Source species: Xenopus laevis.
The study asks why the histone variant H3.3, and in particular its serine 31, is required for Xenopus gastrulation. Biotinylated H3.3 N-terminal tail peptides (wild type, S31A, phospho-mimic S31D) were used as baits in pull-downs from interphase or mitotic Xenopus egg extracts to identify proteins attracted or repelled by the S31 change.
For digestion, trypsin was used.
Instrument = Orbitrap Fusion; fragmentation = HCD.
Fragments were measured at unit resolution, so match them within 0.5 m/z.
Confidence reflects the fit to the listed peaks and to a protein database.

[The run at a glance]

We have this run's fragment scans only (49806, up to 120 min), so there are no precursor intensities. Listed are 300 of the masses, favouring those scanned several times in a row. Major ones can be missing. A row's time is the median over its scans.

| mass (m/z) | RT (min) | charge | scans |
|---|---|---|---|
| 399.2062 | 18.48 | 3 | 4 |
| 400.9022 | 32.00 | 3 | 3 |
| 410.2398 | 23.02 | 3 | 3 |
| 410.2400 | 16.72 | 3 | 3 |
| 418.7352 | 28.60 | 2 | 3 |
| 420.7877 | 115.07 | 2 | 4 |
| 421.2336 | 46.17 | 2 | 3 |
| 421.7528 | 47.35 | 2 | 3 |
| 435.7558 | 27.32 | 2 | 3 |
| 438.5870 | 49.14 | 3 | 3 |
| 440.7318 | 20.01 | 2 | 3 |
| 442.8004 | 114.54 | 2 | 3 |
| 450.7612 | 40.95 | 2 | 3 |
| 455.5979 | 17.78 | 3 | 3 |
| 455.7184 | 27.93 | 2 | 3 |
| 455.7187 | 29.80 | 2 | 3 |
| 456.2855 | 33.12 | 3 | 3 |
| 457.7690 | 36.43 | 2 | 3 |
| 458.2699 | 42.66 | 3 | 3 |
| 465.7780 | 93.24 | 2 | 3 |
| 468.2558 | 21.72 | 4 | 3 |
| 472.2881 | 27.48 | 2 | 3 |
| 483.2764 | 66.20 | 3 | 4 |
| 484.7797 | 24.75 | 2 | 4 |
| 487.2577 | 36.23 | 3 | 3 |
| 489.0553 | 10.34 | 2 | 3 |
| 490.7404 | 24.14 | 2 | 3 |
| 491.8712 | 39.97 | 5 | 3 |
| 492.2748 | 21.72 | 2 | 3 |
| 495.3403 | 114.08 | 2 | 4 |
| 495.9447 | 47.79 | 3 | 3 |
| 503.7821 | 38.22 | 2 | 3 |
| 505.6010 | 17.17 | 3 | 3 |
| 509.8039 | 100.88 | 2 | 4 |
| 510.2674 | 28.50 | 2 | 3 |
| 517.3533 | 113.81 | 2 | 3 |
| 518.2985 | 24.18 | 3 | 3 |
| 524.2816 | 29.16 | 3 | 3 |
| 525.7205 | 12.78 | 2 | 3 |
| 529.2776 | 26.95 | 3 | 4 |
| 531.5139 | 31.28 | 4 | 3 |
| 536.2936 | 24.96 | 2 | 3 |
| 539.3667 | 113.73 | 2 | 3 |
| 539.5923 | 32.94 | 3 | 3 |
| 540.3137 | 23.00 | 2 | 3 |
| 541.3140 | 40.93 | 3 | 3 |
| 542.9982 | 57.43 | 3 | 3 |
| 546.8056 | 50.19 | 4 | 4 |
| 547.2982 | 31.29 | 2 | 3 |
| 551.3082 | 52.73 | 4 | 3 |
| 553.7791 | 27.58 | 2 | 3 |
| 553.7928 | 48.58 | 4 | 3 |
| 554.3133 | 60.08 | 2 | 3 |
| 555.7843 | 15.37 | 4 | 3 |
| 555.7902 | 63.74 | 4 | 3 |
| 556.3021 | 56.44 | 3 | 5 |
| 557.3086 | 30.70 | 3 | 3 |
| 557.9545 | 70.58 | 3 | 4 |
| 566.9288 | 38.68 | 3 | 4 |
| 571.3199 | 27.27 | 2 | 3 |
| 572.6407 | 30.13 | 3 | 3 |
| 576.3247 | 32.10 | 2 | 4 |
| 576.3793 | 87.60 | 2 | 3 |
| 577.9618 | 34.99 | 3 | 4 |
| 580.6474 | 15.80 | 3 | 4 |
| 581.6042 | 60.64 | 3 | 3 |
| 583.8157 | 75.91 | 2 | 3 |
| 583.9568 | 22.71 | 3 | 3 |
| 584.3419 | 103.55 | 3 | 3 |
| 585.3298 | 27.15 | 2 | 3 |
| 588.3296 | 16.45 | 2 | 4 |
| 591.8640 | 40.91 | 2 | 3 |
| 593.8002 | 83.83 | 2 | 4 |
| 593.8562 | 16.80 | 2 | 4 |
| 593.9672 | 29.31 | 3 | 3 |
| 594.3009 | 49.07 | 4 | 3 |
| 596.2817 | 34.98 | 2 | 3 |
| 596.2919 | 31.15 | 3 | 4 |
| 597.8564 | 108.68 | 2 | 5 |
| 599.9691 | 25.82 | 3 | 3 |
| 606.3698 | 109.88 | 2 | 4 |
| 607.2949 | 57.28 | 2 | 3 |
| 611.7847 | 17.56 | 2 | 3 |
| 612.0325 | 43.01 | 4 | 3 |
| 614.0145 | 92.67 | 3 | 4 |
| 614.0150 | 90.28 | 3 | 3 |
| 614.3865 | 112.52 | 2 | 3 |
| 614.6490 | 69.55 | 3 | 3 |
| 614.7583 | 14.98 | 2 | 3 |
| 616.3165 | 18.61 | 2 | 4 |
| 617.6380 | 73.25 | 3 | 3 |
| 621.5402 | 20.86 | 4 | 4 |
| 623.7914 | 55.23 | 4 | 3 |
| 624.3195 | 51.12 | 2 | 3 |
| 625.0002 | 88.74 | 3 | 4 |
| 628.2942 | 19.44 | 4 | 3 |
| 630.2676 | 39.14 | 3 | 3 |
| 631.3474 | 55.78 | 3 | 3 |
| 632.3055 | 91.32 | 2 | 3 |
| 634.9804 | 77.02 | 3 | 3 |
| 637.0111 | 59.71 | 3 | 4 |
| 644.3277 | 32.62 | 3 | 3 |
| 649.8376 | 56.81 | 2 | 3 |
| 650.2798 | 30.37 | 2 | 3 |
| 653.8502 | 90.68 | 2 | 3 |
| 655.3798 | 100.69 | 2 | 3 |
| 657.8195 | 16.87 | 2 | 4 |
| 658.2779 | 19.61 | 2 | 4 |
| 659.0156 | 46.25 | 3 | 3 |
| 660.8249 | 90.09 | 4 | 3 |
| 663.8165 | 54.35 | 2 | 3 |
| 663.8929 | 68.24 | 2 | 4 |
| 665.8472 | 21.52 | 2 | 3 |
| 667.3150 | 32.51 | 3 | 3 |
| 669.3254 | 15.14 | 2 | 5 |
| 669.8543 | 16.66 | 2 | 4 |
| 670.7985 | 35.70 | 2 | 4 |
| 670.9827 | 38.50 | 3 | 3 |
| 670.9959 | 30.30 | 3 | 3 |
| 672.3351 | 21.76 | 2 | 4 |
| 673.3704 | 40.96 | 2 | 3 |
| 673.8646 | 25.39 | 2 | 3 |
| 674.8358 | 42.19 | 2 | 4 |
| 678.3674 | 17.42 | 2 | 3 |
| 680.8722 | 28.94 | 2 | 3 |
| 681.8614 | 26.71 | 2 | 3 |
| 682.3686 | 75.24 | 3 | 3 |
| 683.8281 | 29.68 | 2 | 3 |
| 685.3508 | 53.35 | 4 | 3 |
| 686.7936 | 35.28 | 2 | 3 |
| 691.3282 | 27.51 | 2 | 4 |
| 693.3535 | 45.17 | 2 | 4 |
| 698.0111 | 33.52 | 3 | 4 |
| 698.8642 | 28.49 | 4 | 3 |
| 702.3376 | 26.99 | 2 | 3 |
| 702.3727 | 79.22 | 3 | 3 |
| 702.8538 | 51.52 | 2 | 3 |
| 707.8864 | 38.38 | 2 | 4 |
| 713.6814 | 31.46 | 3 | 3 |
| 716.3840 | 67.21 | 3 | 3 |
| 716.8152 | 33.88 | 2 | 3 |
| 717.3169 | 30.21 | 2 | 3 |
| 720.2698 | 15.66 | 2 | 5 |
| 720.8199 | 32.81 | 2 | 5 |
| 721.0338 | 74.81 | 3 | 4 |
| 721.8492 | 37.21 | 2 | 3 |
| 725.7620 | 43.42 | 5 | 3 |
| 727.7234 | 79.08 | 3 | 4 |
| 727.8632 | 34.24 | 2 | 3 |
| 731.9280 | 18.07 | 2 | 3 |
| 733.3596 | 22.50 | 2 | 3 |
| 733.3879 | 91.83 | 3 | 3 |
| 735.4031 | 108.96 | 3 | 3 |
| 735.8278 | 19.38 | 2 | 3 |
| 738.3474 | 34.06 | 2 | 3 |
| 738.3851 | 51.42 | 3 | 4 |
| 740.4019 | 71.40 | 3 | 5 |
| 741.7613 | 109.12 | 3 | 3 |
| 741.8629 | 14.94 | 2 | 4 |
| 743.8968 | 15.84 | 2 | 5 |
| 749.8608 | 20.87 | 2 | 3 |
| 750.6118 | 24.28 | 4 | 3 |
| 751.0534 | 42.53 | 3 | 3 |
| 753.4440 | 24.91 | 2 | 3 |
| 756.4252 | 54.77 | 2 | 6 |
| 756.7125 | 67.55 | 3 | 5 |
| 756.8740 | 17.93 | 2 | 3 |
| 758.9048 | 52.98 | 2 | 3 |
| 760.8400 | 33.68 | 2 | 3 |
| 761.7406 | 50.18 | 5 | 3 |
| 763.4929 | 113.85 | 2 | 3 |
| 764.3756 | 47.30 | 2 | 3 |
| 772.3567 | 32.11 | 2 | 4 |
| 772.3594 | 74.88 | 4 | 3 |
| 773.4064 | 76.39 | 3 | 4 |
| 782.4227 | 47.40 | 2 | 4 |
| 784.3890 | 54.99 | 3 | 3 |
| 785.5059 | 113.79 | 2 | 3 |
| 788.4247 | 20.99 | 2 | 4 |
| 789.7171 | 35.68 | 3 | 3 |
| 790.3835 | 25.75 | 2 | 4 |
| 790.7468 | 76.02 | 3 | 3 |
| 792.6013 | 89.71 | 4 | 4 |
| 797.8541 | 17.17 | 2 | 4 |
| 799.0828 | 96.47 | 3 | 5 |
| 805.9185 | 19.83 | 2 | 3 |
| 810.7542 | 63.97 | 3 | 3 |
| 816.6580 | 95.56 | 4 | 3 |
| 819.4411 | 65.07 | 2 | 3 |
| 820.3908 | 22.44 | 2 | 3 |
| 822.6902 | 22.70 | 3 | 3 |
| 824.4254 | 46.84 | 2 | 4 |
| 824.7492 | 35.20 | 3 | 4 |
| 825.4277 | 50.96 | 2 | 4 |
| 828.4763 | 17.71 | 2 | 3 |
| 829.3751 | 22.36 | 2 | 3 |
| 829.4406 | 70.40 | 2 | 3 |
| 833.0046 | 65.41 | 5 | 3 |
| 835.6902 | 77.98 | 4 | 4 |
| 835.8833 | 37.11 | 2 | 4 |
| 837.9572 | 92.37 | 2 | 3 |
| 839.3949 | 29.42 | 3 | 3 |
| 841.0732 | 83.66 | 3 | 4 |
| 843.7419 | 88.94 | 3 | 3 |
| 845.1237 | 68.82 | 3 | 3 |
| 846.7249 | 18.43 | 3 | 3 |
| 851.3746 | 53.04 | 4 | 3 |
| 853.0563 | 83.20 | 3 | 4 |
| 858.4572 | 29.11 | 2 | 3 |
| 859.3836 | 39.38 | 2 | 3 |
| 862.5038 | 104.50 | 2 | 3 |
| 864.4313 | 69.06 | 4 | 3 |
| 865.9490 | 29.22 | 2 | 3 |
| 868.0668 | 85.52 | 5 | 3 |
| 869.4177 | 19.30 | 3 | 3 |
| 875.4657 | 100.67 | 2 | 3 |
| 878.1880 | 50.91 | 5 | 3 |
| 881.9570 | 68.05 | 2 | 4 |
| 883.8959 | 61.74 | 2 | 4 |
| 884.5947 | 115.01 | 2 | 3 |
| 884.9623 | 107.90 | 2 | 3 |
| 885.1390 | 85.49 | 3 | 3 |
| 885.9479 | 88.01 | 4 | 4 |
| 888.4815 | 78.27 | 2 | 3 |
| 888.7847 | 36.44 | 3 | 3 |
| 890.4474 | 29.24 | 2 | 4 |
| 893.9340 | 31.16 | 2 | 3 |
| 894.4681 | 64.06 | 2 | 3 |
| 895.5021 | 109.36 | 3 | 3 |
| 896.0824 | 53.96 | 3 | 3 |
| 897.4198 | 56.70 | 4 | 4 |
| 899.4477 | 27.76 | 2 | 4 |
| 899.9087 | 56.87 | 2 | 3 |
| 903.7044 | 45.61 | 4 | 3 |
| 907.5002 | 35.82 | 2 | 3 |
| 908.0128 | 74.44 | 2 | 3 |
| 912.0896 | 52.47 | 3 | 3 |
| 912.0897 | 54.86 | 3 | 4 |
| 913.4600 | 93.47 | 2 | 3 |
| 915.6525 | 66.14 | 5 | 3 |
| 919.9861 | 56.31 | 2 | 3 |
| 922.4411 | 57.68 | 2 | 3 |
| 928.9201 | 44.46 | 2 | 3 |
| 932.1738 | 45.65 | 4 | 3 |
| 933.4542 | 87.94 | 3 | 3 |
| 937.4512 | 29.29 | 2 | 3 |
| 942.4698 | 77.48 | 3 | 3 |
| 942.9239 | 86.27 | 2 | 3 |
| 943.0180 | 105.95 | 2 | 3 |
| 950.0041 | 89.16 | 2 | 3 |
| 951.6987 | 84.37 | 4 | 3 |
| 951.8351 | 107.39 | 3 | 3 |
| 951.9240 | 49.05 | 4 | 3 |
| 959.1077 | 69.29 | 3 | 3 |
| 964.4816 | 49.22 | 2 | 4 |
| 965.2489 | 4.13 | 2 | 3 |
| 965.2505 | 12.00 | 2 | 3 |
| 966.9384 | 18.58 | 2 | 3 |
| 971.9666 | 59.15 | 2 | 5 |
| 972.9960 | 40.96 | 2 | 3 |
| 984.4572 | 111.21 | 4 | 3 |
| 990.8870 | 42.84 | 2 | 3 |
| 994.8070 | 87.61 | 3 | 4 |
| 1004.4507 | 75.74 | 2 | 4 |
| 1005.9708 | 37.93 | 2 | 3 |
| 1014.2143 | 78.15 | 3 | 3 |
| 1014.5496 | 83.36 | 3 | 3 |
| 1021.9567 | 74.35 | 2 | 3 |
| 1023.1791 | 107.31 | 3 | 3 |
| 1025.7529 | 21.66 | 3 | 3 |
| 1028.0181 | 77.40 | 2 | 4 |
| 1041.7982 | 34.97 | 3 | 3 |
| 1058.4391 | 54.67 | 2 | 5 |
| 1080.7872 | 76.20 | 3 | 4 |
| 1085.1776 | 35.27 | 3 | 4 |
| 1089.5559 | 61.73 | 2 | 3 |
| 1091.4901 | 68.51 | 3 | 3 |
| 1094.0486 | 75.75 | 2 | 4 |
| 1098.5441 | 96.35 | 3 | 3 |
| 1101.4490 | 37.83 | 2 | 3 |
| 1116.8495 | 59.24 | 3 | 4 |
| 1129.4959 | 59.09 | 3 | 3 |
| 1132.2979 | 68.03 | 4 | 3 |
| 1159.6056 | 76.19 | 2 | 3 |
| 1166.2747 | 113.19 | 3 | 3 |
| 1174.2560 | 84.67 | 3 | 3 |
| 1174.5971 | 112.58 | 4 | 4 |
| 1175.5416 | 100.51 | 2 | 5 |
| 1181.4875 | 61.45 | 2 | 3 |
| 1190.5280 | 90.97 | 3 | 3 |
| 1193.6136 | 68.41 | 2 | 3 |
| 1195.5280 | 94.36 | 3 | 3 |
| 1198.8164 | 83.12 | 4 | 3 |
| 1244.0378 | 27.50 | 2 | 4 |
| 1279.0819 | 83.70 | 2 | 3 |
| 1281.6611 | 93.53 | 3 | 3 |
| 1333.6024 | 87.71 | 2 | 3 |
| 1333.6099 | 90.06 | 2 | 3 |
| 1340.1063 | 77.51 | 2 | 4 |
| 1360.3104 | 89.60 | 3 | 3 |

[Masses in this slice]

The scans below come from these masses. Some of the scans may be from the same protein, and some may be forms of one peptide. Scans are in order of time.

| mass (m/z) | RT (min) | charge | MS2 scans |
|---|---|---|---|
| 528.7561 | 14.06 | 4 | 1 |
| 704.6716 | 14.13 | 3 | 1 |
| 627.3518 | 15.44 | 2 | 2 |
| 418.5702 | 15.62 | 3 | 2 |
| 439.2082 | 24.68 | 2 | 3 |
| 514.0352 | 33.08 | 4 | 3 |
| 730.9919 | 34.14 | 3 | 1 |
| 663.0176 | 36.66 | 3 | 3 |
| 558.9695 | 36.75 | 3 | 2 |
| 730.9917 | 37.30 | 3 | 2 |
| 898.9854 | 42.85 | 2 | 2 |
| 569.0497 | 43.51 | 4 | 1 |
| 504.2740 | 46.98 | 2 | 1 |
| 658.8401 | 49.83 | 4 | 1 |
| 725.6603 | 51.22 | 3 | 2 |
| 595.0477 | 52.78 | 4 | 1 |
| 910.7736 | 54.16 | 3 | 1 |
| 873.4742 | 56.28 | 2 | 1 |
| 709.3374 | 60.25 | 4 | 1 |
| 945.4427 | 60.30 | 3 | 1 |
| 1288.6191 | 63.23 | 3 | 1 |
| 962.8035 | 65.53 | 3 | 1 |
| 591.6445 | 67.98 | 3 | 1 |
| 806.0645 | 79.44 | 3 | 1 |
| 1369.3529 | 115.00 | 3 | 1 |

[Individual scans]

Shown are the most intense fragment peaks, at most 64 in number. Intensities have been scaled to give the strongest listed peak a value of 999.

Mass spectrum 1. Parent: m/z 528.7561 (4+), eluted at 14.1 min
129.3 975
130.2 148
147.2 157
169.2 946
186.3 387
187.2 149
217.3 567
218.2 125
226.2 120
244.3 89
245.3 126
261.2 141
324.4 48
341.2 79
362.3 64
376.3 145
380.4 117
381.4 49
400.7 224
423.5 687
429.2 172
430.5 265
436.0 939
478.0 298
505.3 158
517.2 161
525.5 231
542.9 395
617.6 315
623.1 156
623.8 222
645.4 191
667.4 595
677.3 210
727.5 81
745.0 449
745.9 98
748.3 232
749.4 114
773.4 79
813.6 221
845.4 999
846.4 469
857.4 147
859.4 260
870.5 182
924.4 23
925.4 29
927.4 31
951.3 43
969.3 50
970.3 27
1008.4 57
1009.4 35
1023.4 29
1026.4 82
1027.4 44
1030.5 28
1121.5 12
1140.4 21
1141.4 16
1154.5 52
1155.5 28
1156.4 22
Best candidate: LMELHGEGGGTGKPAGDETGAK (confidence 99%)
Assigned peaks:
- y_1, 147.2
- y_4, 376.3
- y_5, 505.3
- y_7, 677.3
- y_8, 748.3
- y_9, 845.4
- y_11, 1030.5
- y_16³⁺, 478.0
- y_17²⁺, 745.0
- y_18²⁺, 813.6
- y_18³⁺, 542.9
- y_21³⁺, 667.4
- b_2, 245.3
- b_6²⁺, 341.2
- b_9, 924.4
- y_20-H2O²⁺, 925.4
- b_12-H2O, 1121.5
- a_2, 217.3
- b_13³⁺ or y_9²⁺, 423.5
- y_8+i, 749.4
- y_9+i, 846.4

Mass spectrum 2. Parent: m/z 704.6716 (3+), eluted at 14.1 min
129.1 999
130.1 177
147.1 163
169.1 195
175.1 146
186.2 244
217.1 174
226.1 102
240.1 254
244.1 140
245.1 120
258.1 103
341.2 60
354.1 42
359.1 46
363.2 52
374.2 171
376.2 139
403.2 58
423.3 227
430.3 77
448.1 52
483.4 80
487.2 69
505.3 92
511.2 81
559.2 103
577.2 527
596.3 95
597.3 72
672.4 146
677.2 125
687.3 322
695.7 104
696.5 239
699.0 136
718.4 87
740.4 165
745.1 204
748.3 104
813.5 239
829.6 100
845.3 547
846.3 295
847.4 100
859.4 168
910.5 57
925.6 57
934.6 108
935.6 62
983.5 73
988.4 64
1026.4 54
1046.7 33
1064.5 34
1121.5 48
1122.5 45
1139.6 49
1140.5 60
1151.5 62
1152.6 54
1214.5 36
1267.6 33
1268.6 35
The same neutral mass as scan 1, in a different charge state and at about the same time. Recurring here: scan 1's y_1, y_4, y_5, y_7, y_8, y_9, y_17²⁺ and y_18²⁺.
Best candidate: LMELHGEGGGTGKPAGDETGAK (confidence 99%)
Assigned peaks:
- y_1, 147.1
- y_4, 376.2
- y_5, 505.3
- y_7, 677.2
- y_8, 748.3
- y_9, 845.3
- y_17²⁺, 745.1
- y_18²⁺, 813.5
- y_20²⁺, 934.6
- b_3, 374.2
- b_6²⁺, 341.2
- b_12, 1139.6
- b_13, 1267.6
- b_15²⁺, 718.4
- b_21²⁺, 983.5
- y_1-H2O, 129.1
- y_3-NH3, 258.1
- y_4-NH3, 359.1
- b_11-H2O, 1064.5
- b_12-H2O, 1121.5
- b_19-H2O²⁺, 910.5
- a_2, 217.1
- a_5, 596.3
- y_9²⁺ or b_13³⁺, 423.3
- precursor-H2O³⁺, 699.0
- y_9+i, 846.3

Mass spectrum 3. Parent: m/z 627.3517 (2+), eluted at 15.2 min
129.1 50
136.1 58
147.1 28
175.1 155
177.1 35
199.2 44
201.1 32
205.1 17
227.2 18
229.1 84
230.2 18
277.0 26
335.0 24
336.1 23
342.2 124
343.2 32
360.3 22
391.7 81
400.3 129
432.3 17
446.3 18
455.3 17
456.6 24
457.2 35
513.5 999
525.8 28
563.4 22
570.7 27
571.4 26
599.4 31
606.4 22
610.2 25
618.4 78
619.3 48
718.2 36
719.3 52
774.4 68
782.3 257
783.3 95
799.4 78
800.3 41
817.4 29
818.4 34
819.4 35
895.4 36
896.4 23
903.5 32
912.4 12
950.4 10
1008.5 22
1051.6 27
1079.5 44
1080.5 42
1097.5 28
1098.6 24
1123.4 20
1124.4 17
Best candidate: IDIIPNRQER (confidence 99%)
Assigned peaks:
- y_1, 175.1
- y_6, 799.4
- y_6²⁺, 400.3
- y_7, 912.4
- y_8²⁺, 513.5
- b_2, 229.1
- b_3, 342.2
- b_4, 455.3
- b_8, 950.4
- b_9, 1079.5
- y_6-NH3, 782.3
- y_7-NH3, 895.4
- y_8-NH3, 1008.5
- a_2, 201.1
- a_9, 1051.6
- y_6-H2O²⁺ or y_6-NH3²⁺, 391.7
- precursor-H2O²⁺, 618.4
- y_6-NH3+i, 783.3
- y_6+i, 800.3
- y_7-NH3+i, 896.4

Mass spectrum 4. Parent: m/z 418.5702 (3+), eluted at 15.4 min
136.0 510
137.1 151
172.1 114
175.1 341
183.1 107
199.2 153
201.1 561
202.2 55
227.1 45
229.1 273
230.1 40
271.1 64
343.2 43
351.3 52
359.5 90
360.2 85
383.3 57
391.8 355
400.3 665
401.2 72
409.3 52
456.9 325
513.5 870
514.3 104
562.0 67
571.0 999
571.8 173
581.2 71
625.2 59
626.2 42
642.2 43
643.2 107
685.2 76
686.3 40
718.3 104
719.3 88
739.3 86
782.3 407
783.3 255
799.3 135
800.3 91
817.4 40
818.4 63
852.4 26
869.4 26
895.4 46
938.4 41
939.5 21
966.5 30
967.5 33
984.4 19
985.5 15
Same neutral mass as scan 3, at another charge and at about the same time. Shared peaks include scan 3's b_2, y_1, y_6, y_6²⁺ and y_8²⁺.
Best candidate: IDIIPNRQER (confidence 99%)
Assigned peaks:
- y_1, 175.1
- y_6, 799.3
- y_6²⁺, 400.3
- y_7²⁺, 456.9
- y_8²⁺, 513.5
- y_9²⁺, 571.0
- b_2, 229.1
- y_7-NH3, 895.4
- a_2, 201.1
- y_6+i, 800.3

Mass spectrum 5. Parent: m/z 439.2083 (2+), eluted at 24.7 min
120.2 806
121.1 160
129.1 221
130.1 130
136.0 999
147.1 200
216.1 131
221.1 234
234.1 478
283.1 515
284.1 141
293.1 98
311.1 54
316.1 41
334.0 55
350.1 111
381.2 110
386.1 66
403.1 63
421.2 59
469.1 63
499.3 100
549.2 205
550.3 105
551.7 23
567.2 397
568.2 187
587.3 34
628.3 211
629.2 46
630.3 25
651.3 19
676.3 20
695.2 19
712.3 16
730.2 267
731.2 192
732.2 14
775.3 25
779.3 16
Best candidate: FYEGFSK (confidence 75%)
Assigned peaks:
- y_1, 147.1
- y_2, 234.1
- y_3, 381.2
- y_5, 567.2
- y_6, 730.2
- b_2, 311.1
- y_1-H2O, 129.1
- y_2-H2O, 216.1
- y_4-NH3, 421.2
- y_5-H2O, 549.2
- y_6-H2O, 712.3
- b_2-H2O, 293.1
- a_2, 283.1
- a_4, 469.1
- imm. Y, 136.0
- y_5+i, 568.2

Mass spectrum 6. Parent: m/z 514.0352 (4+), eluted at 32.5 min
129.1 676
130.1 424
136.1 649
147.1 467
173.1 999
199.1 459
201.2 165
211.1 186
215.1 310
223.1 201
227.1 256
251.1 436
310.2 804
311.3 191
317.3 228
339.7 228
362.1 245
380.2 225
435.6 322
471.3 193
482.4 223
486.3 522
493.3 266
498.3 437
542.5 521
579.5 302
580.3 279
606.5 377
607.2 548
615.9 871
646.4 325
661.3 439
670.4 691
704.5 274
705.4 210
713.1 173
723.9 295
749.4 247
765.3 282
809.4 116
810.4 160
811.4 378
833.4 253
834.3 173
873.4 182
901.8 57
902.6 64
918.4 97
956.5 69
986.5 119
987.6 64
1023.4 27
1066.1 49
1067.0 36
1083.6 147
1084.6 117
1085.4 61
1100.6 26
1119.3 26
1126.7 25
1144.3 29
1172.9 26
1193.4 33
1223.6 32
Best candidate: HLEINPEHPIVETLRQK (confidence 99%)
Assigned peaks:
- y_1, 147.1
- y_7, 873.4
- y_8, 986.5
- y_9, 1083.6
- y_9²⁺, 542.5
- y_12²⁺, 723.9
- y_15²⁺, 901.8
- b_2, 251.1
- b_3, 380.2
- b_4, 493.3
- b_5, 607.2
- b_6, 704.5
- b_7, 833.4
- y_1-H2O, 129.1
- a_2, 223.1
- b_3-H2O or y_9³⁺, 362.1
- b_7+i, 834.3
- y_8+i, 987.6
- y_9+i, 1084.6

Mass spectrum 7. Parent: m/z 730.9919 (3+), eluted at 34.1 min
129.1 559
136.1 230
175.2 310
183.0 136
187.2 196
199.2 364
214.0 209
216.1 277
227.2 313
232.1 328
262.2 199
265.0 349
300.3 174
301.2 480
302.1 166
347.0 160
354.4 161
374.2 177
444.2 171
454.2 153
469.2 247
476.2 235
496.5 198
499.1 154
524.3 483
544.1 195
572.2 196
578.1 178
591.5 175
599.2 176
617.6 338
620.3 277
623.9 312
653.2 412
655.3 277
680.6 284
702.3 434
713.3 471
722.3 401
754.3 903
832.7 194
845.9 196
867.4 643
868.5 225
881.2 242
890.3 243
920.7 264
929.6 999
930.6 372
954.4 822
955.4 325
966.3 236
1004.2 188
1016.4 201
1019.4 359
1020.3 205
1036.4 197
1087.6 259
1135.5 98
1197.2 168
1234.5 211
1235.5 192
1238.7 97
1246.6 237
Best candidate: YHTSQTGDEM[+15.9949]ASLTEYVSR (confidence 99%)
Assigned peaks:
- y_1, 175.2
- y_2, 262.2
- y_4, 524.3
- y_5, 653.2
- y_6, 754.3
- y_7, 867.4
- y_8, 954.4
- b_2, 301.2
- b_8, 890.3
- b_9, 1019.4
- b_5-H2O, 599.2
- a_3, 374.2
- imm. Y, 136.1
- y_7+i, 868.5
- y_8+i, 955.4
- b_9+i, 1020.3

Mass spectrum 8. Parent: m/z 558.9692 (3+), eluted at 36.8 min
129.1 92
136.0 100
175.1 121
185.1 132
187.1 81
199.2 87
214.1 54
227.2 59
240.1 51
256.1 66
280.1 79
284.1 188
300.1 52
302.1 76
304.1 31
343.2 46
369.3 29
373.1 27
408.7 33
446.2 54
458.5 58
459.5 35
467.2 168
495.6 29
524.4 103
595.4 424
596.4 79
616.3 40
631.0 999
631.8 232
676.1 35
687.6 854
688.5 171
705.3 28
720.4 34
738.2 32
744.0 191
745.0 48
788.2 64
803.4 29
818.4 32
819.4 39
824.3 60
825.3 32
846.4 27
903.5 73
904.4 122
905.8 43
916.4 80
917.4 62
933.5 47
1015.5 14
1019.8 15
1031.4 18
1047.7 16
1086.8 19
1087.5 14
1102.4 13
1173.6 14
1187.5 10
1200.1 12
Best candidate: TSILAAANPVGGRYER (confidence 99%)
Assigned peaks:
- y_1, 175.1
- y_2, 304.1
- y_3, 467.2
- y_6²⁺, 369.3
- y_8, 933.5
- y_9²⁺, 524.4
- y_11²⁺, 595.4
- y_12²⁺, 631.0
- y_13²⁺, 687.6
- y_14²⁺, 744.0
- b_3, 302.1
- y_6-NH3, 720.4
- y_7-H2O, 818.4
- y_7-NH3, 819.4
- b_3-H2O, 284.1
- imm. Y, 136.0

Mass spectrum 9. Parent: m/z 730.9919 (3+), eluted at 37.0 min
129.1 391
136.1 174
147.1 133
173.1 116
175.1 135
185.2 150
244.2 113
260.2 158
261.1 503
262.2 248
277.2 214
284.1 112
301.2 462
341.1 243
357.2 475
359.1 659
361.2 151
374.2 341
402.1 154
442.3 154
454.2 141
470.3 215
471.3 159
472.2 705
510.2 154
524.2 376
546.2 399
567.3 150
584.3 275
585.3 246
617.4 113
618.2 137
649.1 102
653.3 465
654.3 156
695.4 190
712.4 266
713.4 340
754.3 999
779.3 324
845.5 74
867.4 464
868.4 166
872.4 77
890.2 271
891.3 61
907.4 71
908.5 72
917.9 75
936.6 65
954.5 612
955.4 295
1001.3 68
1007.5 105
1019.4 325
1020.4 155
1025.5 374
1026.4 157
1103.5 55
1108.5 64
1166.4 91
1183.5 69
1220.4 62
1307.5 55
Same precursor as scan 7, but 3 min later. Recurring here: that scan's b_8, b_9, y_1, y_4, y_5, y_6, y_7 and y_8.
Best candidate: YHTSQTGDEM[+15.9949]ASLTEYVSR (confidence 99%)
Assigned peaks:
- y_1, 175.1
- y_3, 361.2
- y_4, 524.2
- y_5, 653.3
- y_6, 754.3
- y_7, 867.4
- y_8, 954.5
- y_9, 1025.5
- b_2, 301.2
- b_3, 402.1
- b_8, 890.2
- b_9, 1019.4
- b_9²⁺, 510.2
- b_10, 1166.4
- y_2-H2O, 244.2
- y_8-H2O, 936.6
- b_8-H2O, 872.4
- b_9-H2O, 1001.3
- b_11-NH3, 1220.4
- b_12-NH3, 1307.5
- a_3, 374.2
- imm. Y, 136.1
- y_5+i, 654.3
- y_7+i, 868.4
- b_8+i, 891.3
- y_8+i, 955.4
- b_9+i, 1020.4
- y_9+i, 1026.4

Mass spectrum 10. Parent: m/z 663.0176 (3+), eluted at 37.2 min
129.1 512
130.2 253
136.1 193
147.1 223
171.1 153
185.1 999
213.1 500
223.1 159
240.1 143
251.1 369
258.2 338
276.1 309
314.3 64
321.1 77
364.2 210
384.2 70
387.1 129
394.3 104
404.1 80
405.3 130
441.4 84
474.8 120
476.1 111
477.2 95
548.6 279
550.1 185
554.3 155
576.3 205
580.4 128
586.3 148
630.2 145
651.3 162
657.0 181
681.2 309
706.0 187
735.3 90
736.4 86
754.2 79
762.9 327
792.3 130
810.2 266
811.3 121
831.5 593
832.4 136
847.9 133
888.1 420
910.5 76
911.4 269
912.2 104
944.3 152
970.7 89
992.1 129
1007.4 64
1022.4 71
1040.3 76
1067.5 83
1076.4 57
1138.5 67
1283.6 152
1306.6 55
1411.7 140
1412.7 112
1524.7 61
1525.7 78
Best candidate: VILHLKEDQTEYLEEK (confidence 99%)
Assigned peaks:
- y_1, 147.1
- y_2, 276.1
- y_5, 681.2
- y_6, 810.2
- y_7, 911.4
- y_10, 1283.6
- y_11, 1411.7
- y_12, 1524.7
- y_12²⁺, 762.9
- y_13²⁺, 831.5
- y_14²⁺, 888.1
- y_15²⁺, 944.3
- y_15³⁺, 630.2
- b_2, 213.1
- b_5, 576.3
- b_8²⁺, 474.8
- b_9, 1076.4
- b_11, 1306.6
- b_12²⁺, 735.3
- y_1-H2O, 129.1
- y_3-H2O, 387.1
- y_8-NH3, 1022.4
- b_10-H2O²⁺, 580.4
- a_2, 185.1
- y_6-H2O or b_13²⁺, 792.3
- b_14-NH3²⁺ or b_14-H2O²⁺, 847.9
- precursor-H2O³⁺, 657.0
- imm. Y, 136.1
- y_6+i, 811.3
- y_7+i, 912.2
- y_11+i, 1412.7

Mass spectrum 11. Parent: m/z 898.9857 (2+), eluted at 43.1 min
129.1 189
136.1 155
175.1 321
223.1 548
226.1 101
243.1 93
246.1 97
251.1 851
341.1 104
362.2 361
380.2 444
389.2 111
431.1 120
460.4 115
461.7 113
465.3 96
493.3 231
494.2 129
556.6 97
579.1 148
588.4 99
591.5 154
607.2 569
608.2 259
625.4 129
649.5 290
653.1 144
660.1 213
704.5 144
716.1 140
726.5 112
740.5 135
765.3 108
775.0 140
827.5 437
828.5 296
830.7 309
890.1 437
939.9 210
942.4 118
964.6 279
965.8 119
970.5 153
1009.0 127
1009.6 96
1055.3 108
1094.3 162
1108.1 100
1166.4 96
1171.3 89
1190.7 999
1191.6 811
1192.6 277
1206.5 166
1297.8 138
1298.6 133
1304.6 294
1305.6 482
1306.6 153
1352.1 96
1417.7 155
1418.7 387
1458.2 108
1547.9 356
Against scan 6, this peptide measures about 256.15 Da lighter. Shared peaks include that scan's b_2, b_3, b_4, b_5 and b_6. Moved by the same mass: scan 6's y_9 to 827.5 (y_7 here).
Best candidate: HLEINPEHPIVETLR (confidence 99%)
Assigned peaks:
- y_1, 175.1
- y_3, 389.2
- y_7, 827.5
- y_8, 964.6
- y_10, 1190.7
- y_11, 1304.6
- y_11²⁺, 653.1
- y_12, 1417.7
- y_14²⁺, 830.7
- b_2, 251.1
- b_3, 380.2
- b_4, 493.3
- b_5, 607.2
- b_6, 704.5
- b_8, 970.5
- b_3-H2O, 362.2
- a_2, 223.1
- a_4, 465.3
- precursor-H2O²⁺, 890.1
- b_5+i, 608.2
- y_7+i, 828.5
- y_8+i, 965.8
- y_10+i, 1191.6

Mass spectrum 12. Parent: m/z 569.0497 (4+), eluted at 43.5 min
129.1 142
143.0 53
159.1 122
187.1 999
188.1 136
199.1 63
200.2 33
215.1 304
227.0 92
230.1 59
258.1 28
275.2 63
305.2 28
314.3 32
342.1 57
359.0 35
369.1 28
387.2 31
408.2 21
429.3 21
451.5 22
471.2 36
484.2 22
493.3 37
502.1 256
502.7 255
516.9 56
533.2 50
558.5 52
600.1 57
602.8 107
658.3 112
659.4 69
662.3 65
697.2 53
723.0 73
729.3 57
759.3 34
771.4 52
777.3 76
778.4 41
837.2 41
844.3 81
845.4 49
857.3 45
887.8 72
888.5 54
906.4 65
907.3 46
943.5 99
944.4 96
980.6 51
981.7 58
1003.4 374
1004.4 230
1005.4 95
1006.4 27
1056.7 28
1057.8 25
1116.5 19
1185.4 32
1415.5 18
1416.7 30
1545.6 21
Best candidate: TLVSVTKEGLELPEDEEEKK (confidence 99%)
Assigned peaks:
- y_2, 275.2
- y_4, 533.2
- y_5, 662.3
- y_6, 777.3
- y_7, 906.4
- y_8, 1003.4
- y_8²⁺, 502.1
- y_9, 1116.5
- y_17²⁺, 980.6
- b_2, 215.1
- b_7, 729.3
- y_1-H2O, 129.1
- y_3-NH3, 387.2
- y_6-H2O, 759.3
- a_2, 187.1
- y_6+i, 778.4
- y_7+i, 907.3
- y_8+i, 1004.4

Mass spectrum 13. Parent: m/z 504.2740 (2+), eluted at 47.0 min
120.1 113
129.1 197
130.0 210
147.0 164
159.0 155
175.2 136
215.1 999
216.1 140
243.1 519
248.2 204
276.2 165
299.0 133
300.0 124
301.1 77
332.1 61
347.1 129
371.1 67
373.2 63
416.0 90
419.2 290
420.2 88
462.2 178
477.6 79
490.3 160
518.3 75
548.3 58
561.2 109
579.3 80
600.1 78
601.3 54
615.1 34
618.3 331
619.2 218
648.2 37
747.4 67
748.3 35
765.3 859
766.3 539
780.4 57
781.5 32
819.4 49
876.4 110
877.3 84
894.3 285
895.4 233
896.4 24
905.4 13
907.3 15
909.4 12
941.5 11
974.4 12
Best candidate: IEFGVDVTK (confidence 99%)
Assigned peaks:
- y_1, 147.0
- y_2, 248.2
- y_3, 347.1
- y_4, 462.2
- y_5, 561.2
- y_6, 618.3
- y_7, 765.3
- y_8, 894.3
- b_2, 243.1
- y_1-H2O, 129.1
- y_1-NH3, 130.0
- y_7-H2O, 747.4
- y_8-H2O, 876.4
- b_3-NH3, 373.2
- a_2, 215.1
- a_4, 419.2
- a_5, 518.3
- imm. F, 120.1
- y_7+i, 766.3

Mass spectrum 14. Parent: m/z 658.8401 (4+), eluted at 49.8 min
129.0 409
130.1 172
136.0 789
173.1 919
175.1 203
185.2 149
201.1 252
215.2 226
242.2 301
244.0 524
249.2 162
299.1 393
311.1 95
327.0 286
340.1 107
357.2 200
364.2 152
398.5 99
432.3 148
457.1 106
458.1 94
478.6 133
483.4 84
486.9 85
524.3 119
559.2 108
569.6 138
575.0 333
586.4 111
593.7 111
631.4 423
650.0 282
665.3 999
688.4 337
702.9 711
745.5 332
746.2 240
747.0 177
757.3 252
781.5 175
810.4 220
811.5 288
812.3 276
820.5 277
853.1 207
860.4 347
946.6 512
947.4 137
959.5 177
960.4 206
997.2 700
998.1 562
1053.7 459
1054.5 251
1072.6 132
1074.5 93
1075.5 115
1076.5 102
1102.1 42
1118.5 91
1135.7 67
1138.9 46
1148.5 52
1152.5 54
Best candidate: SIYYITGESKDQVANSAFVERVR (confidence 99%)
Assigned peaks:
- y_1, 175.1
- y_4, 559.2
- y_10, 1148.5
- y_10²⁺, 575.0
- y_12²⁺, 688.4
- y_13²⁺, 746.2
- y_14²⁺, 810.4
- y_15³⁺, 569.6
- y_17²⁺, 946.6
- y_17³⁺, 631.4
- y_18²⁺, 997.2
- y_18³⁺, 665.3
- y_19²⁺, 1053.7
- y_19³⁺, 702.9
- y_20³⁺, 757.3
- b_2, 201.1
- b_3, 364.2
- b_20²⁺, 1102.1
- a_2, 173.1
- imm. Y, 136.0

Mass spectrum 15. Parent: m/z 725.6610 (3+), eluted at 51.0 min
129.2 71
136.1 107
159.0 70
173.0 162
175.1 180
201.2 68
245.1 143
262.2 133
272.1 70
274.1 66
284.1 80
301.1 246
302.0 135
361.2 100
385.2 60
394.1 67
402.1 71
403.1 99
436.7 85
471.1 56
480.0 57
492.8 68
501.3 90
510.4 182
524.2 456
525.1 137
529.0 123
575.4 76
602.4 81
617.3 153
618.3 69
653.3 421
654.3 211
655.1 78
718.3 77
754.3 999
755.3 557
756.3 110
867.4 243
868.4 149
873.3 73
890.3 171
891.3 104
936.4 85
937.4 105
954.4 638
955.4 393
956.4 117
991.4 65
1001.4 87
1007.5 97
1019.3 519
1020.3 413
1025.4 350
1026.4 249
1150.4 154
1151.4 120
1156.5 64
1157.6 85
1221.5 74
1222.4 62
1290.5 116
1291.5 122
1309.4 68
Relative to scan 7, this peptide measures about 15.99 Da lighter. Recurring here: that scan's b_9, y_1, y_2, y_4, y_5, y_6, y_7 and y_8.
Best candidate: YHTSQTGDEMASLTEYVSR (confidence 99%)
Assigned peaks:
- y_1, 175.1
- y_2, 262.2
- y_3, 361.2
- y_4, 524.2
- y_5, 653.3
- y_6, 754.3
- y_7, 867.4
- y_8, 954.4
- y_9, 1025.4
- y_10, 1156.5
- b_2, 301.1
- b_3, 402.1
- b_5, 617.3
- b_6, 718.3
- b_8, 890.3
- b_9, 1019.3
- b_9²⁺, 510.4
- b_10, 1150.4
- b_11, 1221.5
- y_8-H2O, 936.4
- y_8-NH3, 937.4
- b_4-H2O, 471.1
- b_8-NH3, 873.3
- b_9-H2O²⁺, 501.3
- b_11-H2O²⁺, 602.4
- b_12-NH3, 1291.5
- y_2-NH3 or b_4²⁺, 245.1
- b_18²⁺ or b_9-H2O, 1001.4
- imm. Y, 136.1
- y_4+i, 525.1
- b_5+i, 618.3
- y_5+i, 654.3
- y_6+i, 755.3
- y_7+i, 868.4
- b_8+i, 891.3
- y_8+i, 955.4
- b_9+i, 1020.3
- y_9+i, 1026.4
- b_10+i, 1151.4
- b_11+i, 1222.4

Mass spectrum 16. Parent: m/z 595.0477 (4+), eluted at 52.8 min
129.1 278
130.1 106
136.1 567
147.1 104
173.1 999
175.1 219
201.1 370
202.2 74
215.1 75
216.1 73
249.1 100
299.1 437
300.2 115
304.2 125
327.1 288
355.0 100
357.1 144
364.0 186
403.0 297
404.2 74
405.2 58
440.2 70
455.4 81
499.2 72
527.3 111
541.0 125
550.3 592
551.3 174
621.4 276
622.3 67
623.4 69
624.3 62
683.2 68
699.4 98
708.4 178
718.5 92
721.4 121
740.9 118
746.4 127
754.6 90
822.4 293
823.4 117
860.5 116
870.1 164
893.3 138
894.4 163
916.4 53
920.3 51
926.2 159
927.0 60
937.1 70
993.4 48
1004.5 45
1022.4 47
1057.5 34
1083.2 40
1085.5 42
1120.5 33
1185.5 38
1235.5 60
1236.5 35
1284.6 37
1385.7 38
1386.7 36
Relative to scan 14, the neutral mass is about 255.17 Da lighter. Recurring here: scan 14's b_2, b_3 and y_1. Shifted by that mass, divided by the ion's charge: that scan's y_4 to 304.2 (y_2 here), y_10 to 893.3 (y_8 here), y_19²⁺ to 926.2 (y_17²⁺ here).
Best candidate: SIYYITGESKDQVANSAFVER (confidence 99%)
Assigned peaks:
- y_1, 175.1
- y_2, 304.2
- y_4, 550.3
- y_5, 621.4
- y_6, 708.4
- y_7, 822.4
- y_8, 893.3
- y_10, 1120.5
- y_11, 1235.5
- y_17²⁺, 926.2
- b_2, 201.1
- b_3, 364.0
- b_4, 527.3
- b_12, 1385.7
- y_16-H2O²⁺, 860.5
- a_2, 173.1
- imm. Y, 136.1
- y_4+i, 551.3
- y_7+i, 823.4
- y_11+i, 1236.5
- b_12+i, 1386.7

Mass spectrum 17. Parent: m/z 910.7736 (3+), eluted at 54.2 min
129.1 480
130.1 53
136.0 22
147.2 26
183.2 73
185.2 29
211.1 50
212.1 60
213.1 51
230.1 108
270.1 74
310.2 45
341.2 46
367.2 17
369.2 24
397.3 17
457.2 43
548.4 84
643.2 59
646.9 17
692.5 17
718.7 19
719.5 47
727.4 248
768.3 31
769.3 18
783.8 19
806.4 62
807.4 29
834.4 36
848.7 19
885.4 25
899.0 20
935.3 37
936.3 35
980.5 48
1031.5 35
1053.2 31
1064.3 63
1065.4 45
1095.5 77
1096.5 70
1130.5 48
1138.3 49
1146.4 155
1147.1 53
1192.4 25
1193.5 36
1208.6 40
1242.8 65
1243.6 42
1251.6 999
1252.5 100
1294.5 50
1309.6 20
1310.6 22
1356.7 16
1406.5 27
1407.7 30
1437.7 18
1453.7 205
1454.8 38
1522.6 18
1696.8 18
Best candidate: TKPIWTRNPDDITQEEYGEFYK (confidence 99%)
Assigned peaks:
- y_1, 147.2
- y_3, 457.2
- y_5, 643.2
- y_6, 806.4
- y_7, 935.3
- y_8, 1064.3
- y_9, 1192.4
- y_11, 1406.5
- y_17²⁺, 1053.2
- y_18²⁺, 1146.4
- y_20²⁺, 1251.6
- b_2, 230.1
- b_6, 727.4
- b_12, 1437.7
- b_12²⁺, 719.5
- y_1-H2O, 129.1
- y_19-H2O²⁺, 1193.5
- b_2-H2O, 212.1
- b_8-NH3, 980.5
- imm. Y, 136.0
- y_6+i, 807.4
- y_8+i, 1065.4

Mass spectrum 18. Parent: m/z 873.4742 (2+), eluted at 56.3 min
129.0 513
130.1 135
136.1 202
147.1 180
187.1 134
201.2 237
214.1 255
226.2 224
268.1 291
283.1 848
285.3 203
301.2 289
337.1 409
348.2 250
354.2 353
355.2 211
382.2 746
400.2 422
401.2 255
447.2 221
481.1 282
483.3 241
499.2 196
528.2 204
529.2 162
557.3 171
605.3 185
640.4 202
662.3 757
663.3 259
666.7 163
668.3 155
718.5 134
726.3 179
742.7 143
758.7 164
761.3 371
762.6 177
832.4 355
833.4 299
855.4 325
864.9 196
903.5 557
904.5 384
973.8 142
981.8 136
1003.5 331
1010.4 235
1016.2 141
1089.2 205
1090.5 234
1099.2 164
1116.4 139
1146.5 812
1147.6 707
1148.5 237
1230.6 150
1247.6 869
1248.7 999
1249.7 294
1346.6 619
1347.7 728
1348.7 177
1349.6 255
Best candidate: GGVSVVTGSVAAVGSAVSNK (confidence 99%)
Assigned peaks:
- y_1, 147.1
- y_3, 348.2
- y_4, 447.2
- y_6, 605.3
- y_7, 662.3
- y_8, 761.3
- y_9, 832.4
- y_10, 903.5
- y_13, 1146.5
- y_14, 1247.6
- y_15, 1346.6
- b_3, 214.1
- b_4, 301.2
- b_5, 400.2
- b_6, 499.2
- y_1-H2O, 129.0
- y_14-NH3, 1230.6
- b_4-H2O, 283.1
- b_5-H2O, 382.2
- b_6-H2O, 481.1
- b_9-H2O, 726.3
- y_7+i, 663.3
- y_10+i, 904.5
- y_13+i, 1147.6

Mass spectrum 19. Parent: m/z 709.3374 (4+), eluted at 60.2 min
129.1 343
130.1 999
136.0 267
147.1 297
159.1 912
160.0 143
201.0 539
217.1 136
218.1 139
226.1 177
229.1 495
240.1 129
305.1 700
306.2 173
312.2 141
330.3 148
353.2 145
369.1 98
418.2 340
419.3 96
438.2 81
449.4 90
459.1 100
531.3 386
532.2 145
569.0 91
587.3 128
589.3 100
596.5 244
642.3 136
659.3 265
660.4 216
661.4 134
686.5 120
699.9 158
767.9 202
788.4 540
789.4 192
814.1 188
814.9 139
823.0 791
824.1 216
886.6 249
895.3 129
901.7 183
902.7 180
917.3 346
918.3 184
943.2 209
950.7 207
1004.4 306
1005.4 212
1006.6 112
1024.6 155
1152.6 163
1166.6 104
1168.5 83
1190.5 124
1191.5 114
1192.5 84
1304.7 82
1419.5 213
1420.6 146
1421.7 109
Best candidate: VETFFKDDANHDPQWSEEQLISAK (confidence 99%)
Assigned peaks:
- y_1, 147.1
- y_2, 218.1
- y_3, 305.1
- y_4, 418.2
- y_5, 531.3
- y_6, 659.3
- y_7, 788.4
- y_8, 917.3
- y_9, 1004.4
- y_10, 1190.5
- b_2, 229.1
- b_12, 1419.5
- b_14²⁺, 823.0
- b_19²⁺, 1152.6
- y_1-H2O, 129.1
- y_6-NH3, 642.3
- a_2, 201.0
- y_6²⁺ or b_3, 330.3
- b_4-H2O or y_8²⁺, 459.1
- imm. W, 159.1
- y_4+i, 419.3
- y_5+i, 532.2
- y_7+i, 789.4
- y_8+i, 918.3
- y_9+i, 1005.4
- y_10+i, 1191.5
- b_12+i, 1420.6

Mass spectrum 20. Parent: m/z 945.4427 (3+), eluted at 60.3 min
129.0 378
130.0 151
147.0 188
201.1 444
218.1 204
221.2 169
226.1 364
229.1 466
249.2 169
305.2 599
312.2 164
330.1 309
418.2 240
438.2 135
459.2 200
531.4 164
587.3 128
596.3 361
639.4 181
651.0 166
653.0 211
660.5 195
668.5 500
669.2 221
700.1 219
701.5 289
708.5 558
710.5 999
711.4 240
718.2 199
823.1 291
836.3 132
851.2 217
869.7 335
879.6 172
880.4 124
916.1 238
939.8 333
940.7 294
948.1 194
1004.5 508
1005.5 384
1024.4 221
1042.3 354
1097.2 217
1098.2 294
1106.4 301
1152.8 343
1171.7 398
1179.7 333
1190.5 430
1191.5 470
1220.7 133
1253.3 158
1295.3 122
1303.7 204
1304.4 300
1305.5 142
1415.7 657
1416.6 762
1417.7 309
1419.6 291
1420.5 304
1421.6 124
The same neutral mass as scan 19, at another charge and at about the same time. The peaks in common include that scan's b_19²⁺, y_1, y_2, y_3, y_4, y_5, y_9 and y_10.
Best candidate: VETFFKDDANHDPQWSEEQLISAK (confidence 99%)
Assigned peaks:
- y_1, 147.0
- y_2, 218.1
- y_3, 305.2
- y_4, 418.2
- y_5, 531.4
- y_9, 1004.5
- y_10, 1190.5
- y_12, 1415.7
- y_12²⁺, 708.5
- y_18²⁺, 1042.3
- y_19²⁺, 1106.4
- y_20²⁺, 1179.7
- y_21²⁺, 1253.3
- y_22²⁺, 1303.7
- y_22³⁺, 869.7
- b_2, 229.1
- b_3, 330.1
- b_11, 1304.4
- b_11²⁺, 653.0
- b_12, 1419.6
- b_12²⁺, 710.5
- b_14²⁺, 823.1
- b_15²⁺, 916.1
- b_17²⁺, 1024.4
- b_19²⁺, 1152.8
- y_1-H2O, 129.0
- y_19-H2O²⁺, 1097.2
- b_3-H2O, 312.2
- b_12-H2O²⁺, 701.5
- a_2, 201.1
- b_4-H2O or y_8²⁺, 459.2
- a_5 or y_10²⁺, 596.3
- precursor-H2O³⁺, 939.8
- y_9+i, 1005.5
- b_11+i, 1305.5
- b_12+i, 1420.5

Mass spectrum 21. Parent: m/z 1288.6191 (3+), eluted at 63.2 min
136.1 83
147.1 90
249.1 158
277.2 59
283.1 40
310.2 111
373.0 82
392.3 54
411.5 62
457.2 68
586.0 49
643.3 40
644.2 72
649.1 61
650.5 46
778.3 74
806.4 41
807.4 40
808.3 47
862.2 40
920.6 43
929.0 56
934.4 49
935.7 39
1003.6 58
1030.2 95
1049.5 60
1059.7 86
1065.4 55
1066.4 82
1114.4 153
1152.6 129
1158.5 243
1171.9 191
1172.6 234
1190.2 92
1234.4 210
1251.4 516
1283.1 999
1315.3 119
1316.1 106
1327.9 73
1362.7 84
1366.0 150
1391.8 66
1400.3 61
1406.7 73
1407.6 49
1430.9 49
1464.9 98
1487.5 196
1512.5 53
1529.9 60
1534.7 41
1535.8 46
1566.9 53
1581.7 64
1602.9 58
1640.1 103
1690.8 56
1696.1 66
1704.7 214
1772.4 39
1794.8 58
Best candidate: YIDQEELNKTKPIWTRNPDDITQEEYGEFYK picked at isotope +1 (confidence 60%); or YIDQEELNKTKPIWTRN[+0.9840]PDDITQEEYGEFYK (confidence 10%); or YIDQEELNKTKPIWTRNPDDITQ[+0.9840]EEYGEFYK (confidence 10%)
Assigned peaks, taking the likeliest candidate:
- y_1, 147.1
- y_2, 310.2
- y_3, 457.2
- y_5, 643.3
- y_6, 806.4
- y_11, 1406.7
- y_20²⁺, 1251.4
- y_21²⁺, 1315.3
- y_22²⁺, 1366.0
- b_2, 277.2
- b_3, 392.3
- b_5, 649.1
- b_6, 778.3
- b_10, 1234.4
- b_11, 1362.7
- b_17²⁺, 1065.4
- b_18²⁺, 1114.4
- b_19²⁺, 1171.9
- b_23²⁺, 1400.3
- b_24²⁺, 1464.9
- y_26-H2O³⁺, 1066.4
- a_2, 249.1
- precursor-NH3³⁺, 1283.1
- imm. Y, 136.1
- y_11+i, 1407.6

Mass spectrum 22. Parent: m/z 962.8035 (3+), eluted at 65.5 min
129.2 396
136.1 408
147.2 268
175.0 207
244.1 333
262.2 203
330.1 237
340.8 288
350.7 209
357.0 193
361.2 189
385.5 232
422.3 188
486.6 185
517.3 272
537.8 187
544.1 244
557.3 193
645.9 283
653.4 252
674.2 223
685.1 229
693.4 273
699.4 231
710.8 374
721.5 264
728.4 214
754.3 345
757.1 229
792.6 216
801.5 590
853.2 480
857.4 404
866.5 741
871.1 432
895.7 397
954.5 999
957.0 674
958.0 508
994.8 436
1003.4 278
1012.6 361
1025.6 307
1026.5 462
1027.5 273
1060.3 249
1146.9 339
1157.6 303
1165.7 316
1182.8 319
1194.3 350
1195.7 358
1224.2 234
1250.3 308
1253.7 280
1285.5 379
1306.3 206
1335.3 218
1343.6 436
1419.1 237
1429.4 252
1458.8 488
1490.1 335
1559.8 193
Against scan 15, this peptide measures about 711.43 Da heavier. Shared peaks include that scan's y_1, y_2, y_3, y_5, y_6, y_8 and y_9. Moved by the same mass: scan 15's b_2 to 1012.6 (b_8 here).
Best candidate: LSELLRYHTSQTGDEMASLTEYVSR (confidence 99%)
Assigned peaks:
- y_1, 175.0
- y_2, 262.2
- y_3, 361.2
- y_5, 653.4
- y_6, 754.3
- y_8, 954.5
- y_9, 1025.6
- y_11, 1285.5
- y_22³⁺, 853.2
- y_23²⁺, 1343.6
- b_3, 330.1
- b_6²⁺, 357.0
- b_8, 1012.6
- b_9²⁺, 557.3
- b_14²⁺, 801.5
- b_18³⁺, 674.2
- b_14-H2O²⁺, 792.6
- precursor-H2O³⁺, 957.0
- imm. Y, 136.1

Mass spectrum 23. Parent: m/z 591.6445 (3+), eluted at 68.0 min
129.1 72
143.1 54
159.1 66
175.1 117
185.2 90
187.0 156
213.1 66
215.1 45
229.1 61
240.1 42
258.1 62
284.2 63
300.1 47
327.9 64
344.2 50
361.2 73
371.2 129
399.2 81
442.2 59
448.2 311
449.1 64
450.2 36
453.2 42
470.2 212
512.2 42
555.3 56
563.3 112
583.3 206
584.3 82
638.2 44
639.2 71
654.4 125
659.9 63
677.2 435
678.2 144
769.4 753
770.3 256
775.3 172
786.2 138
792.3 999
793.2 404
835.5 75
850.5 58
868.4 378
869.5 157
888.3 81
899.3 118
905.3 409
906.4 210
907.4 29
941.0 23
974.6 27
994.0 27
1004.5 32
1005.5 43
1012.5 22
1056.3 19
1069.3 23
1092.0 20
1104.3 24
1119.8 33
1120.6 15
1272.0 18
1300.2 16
Best candidate: KEIVLADVIDNDSWR (confidence 99%)
Assigned peaks:
- y_1, 175.1
- y_2, 361.2
- y_3, 448.2
- y_4, 563.3
- y_5, 677.2
- y_6, 792.3
- y_7, 905.3
- y_8, 1004.5
- b_2, 258.1
- b_3, 371.2
- b_4, 470.2
- b_5, 583.3
- b_7, 769.4
- b_8, 868.4
- y_2-NH3, 344.2
- y_6-NH3, 775.3
- y_7-NH3, 888.3
- b_2-H2O, 240.1
- a_4, 442.2
- a_5, 555.3
- b_6 or b_12-H2O²⁺, 654.4
- imm. W, 159.1
- y_3+i, 449.1
- b_5+i, 584.3
- y_5+i, 678.2
- b_7+i, 770.3
- y_6+i, 793.2
- b_8+i, 869.5
- y_7+i, 906.4

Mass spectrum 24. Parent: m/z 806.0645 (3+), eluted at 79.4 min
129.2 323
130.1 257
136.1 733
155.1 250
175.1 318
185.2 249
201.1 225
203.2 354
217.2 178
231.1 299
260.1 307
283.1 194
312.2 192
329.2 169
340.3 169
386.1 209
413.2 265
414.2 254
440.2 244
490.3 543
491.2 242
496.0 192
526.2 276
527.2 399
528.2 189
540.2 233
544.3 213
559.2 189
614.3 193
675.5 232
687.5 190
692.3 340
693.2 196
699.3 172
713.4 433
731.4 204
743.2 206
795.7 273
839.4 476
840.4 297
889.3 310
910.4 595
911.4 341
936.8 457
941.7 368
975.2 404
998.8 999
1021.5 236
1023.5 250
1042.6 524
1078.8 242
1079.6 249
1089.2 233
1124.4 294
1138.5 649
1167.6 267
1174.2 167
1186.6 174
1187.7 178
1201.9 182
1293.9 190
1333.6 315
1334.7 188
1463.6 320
Best candidate: QMGNIPANKEFYIAFSDFPAR (confidence 99%)
Assigned peaks:
- y_1, 175.1
- y_4, 490.3
- y_6, 692.3
- y_7, 839.4
- y_8, 910.4
- y_9, 1023.5
- y_10, 1186.6
- y_11, 1333.6
- y_13²⁺, 795.7
- y_16²⁺, 936.8
- b_2, 260.1
- b_5, 544.3
- b_4-H2O, 413.2
- b_5-H2O, 526.2
- b_5-NH3, 527.2
- imm. Y, 136.1
- y_4+i, 491.2
- b_5-NH3+i, 528.2
- y_6+i, 693.2
- y_7+i, 840.4
- y_8+i, 911.4
- y_11+i, 1334.7

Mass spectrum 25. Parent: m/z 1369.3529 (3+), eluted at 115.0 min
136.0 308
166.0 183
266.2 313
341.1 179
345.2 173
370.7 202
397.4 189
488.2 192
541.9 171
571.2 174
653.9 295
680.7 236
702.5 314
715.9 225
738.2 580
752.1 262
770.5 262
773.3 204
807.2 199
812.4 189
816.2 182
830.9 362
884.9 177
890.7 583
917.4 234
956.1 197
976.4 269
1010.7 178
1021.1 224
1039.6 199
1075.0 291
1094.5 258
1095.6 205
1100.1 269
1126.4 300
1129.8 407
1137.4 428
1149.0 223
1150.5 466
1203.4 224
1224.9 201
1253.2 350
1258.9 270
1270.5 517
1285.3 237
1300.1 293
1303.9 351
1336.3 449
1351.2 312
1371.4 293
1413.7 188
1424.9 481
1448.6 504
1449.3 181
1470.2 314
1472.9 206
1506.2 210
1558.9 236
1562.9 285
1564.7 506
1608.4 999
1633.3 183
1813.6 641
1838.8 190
Best candidate: no confident match

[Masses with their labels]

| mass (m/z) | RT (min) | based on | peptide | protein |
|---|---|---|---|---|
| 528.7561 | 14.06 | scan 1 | LMELHGEGGGTGKPAGDETGAK | rps3a-a |
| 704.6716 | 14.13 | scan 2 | LMELHGEGGGTGKPAGDETGAK | rps3a-a |
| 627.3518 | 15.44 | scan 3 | IDIIPNRQER | a variant or close relative of hsp90ab1 |
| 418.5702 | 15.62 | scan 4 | IDIIPNRQER | a variant or close relative of hsp90ab1 |
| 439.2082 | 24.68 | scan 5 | FYEGFSK (uncertain) | hsp90ab1, if the peptide is right |
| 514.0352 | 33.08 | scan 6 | HLEINPEHPIVETLRQK | hsp90ab1 |
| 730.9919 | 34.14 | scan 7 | YHTSQTGDEM[+15.9949]ASLTEYVSR | hsp90ab1 |
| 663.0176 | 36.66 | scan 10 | VILHLKEDQTEYLEEK | hsp90ab1 |
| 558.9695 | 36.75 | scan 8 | TSILAAANPVGGRYER | mmcm6 |
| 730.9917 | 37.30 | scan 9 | YHTSQTGDEM[+15.9949]ASLTEYVSR | hsp90ab1 |
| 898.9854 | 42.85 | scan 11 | HLEINPEHPIVETLR | hsp90ab1 |
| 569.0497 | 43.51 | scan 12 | TLVSVTKEGLELPEDEEEKK | hsp90ab1 |
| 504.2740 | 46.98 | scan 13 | IEFGVDVTK | Phosphoribosylaminoimidazole carboxylase (A0A974DX35) |
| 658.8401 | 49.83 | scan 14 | SIYYITGESKDQVANSAFVERVR | hsp90ab1 |
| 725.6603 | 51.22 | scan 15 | YHTSQTGDEMASLTEYVSR | hsp90ab1 |
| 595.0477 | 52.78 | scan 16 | SIYYITGESKDQVANSAFVER | hsp90ab1 |
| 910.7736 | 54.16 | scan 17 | TKPIWTRNPDDITQEEYGEFYK | hsp90ab1 |
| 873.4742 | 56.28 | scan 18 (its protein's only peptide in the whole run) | GGVSVVTGSVAAVGSAVSNK | tmem263-b (rests on one peptide) |
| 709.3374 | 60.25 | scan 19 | VETFFKDDANHDPQWSEEQLISAK | Phosphoribosylaminoimidazole carboxylase (A0A974DX35) |
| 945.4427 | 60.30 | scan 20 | VETFFKDDANHDPQWSEEQLISAK | Phosphoribosylaminoimidazole carboxylase (A0A974DX35) |
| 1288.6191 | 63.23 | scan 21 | YIDQEELNKTKPIWTRNPDDITQEEYGEFYK picked at isotope +1 (uncertain) | hsp90ab1, if the peptide is right |
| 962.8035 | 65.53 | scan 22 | LSELLRYHTSQTGDEMASLTEYVSR | hsp90ab1 |
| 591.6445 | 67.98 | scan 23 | KEIVLADVIDNDSWR | Phosphoribosylaminoimidazole carboxylase (A0A974DX35) |
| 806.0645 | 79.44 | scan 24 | QMGNIPANKEFYIAFSDFPAR | mmcm6 |
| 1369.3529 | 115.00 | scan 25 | unknown | - |

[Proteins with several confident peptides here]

- Scans 3, 4, 6, 7, 9, 10, 11, 12, 14, 15, 16, 17 and 22: 10 peptides of Heat shock cognate protein HSP 90-beta (hsp90ab1, Q6AZV1) or of its close relatives. Scans 5 and 21 may belong here too.
- Scans 8 and 24: 2 peptides of Maternal DNA replication licensing factor mcm6 (mmcm6, Q5FWY4). These scans cover residues 102-122 and 499-514 of its 821 residues.
- Scans 13, 19, 20 and 23: 3 peptides of Phosphoribosylaminoimidazole carboxylase (XELAEV_18005305mg, A0A974DX35). These scans cover residues 684-707 and 750-773 of its 983 residues.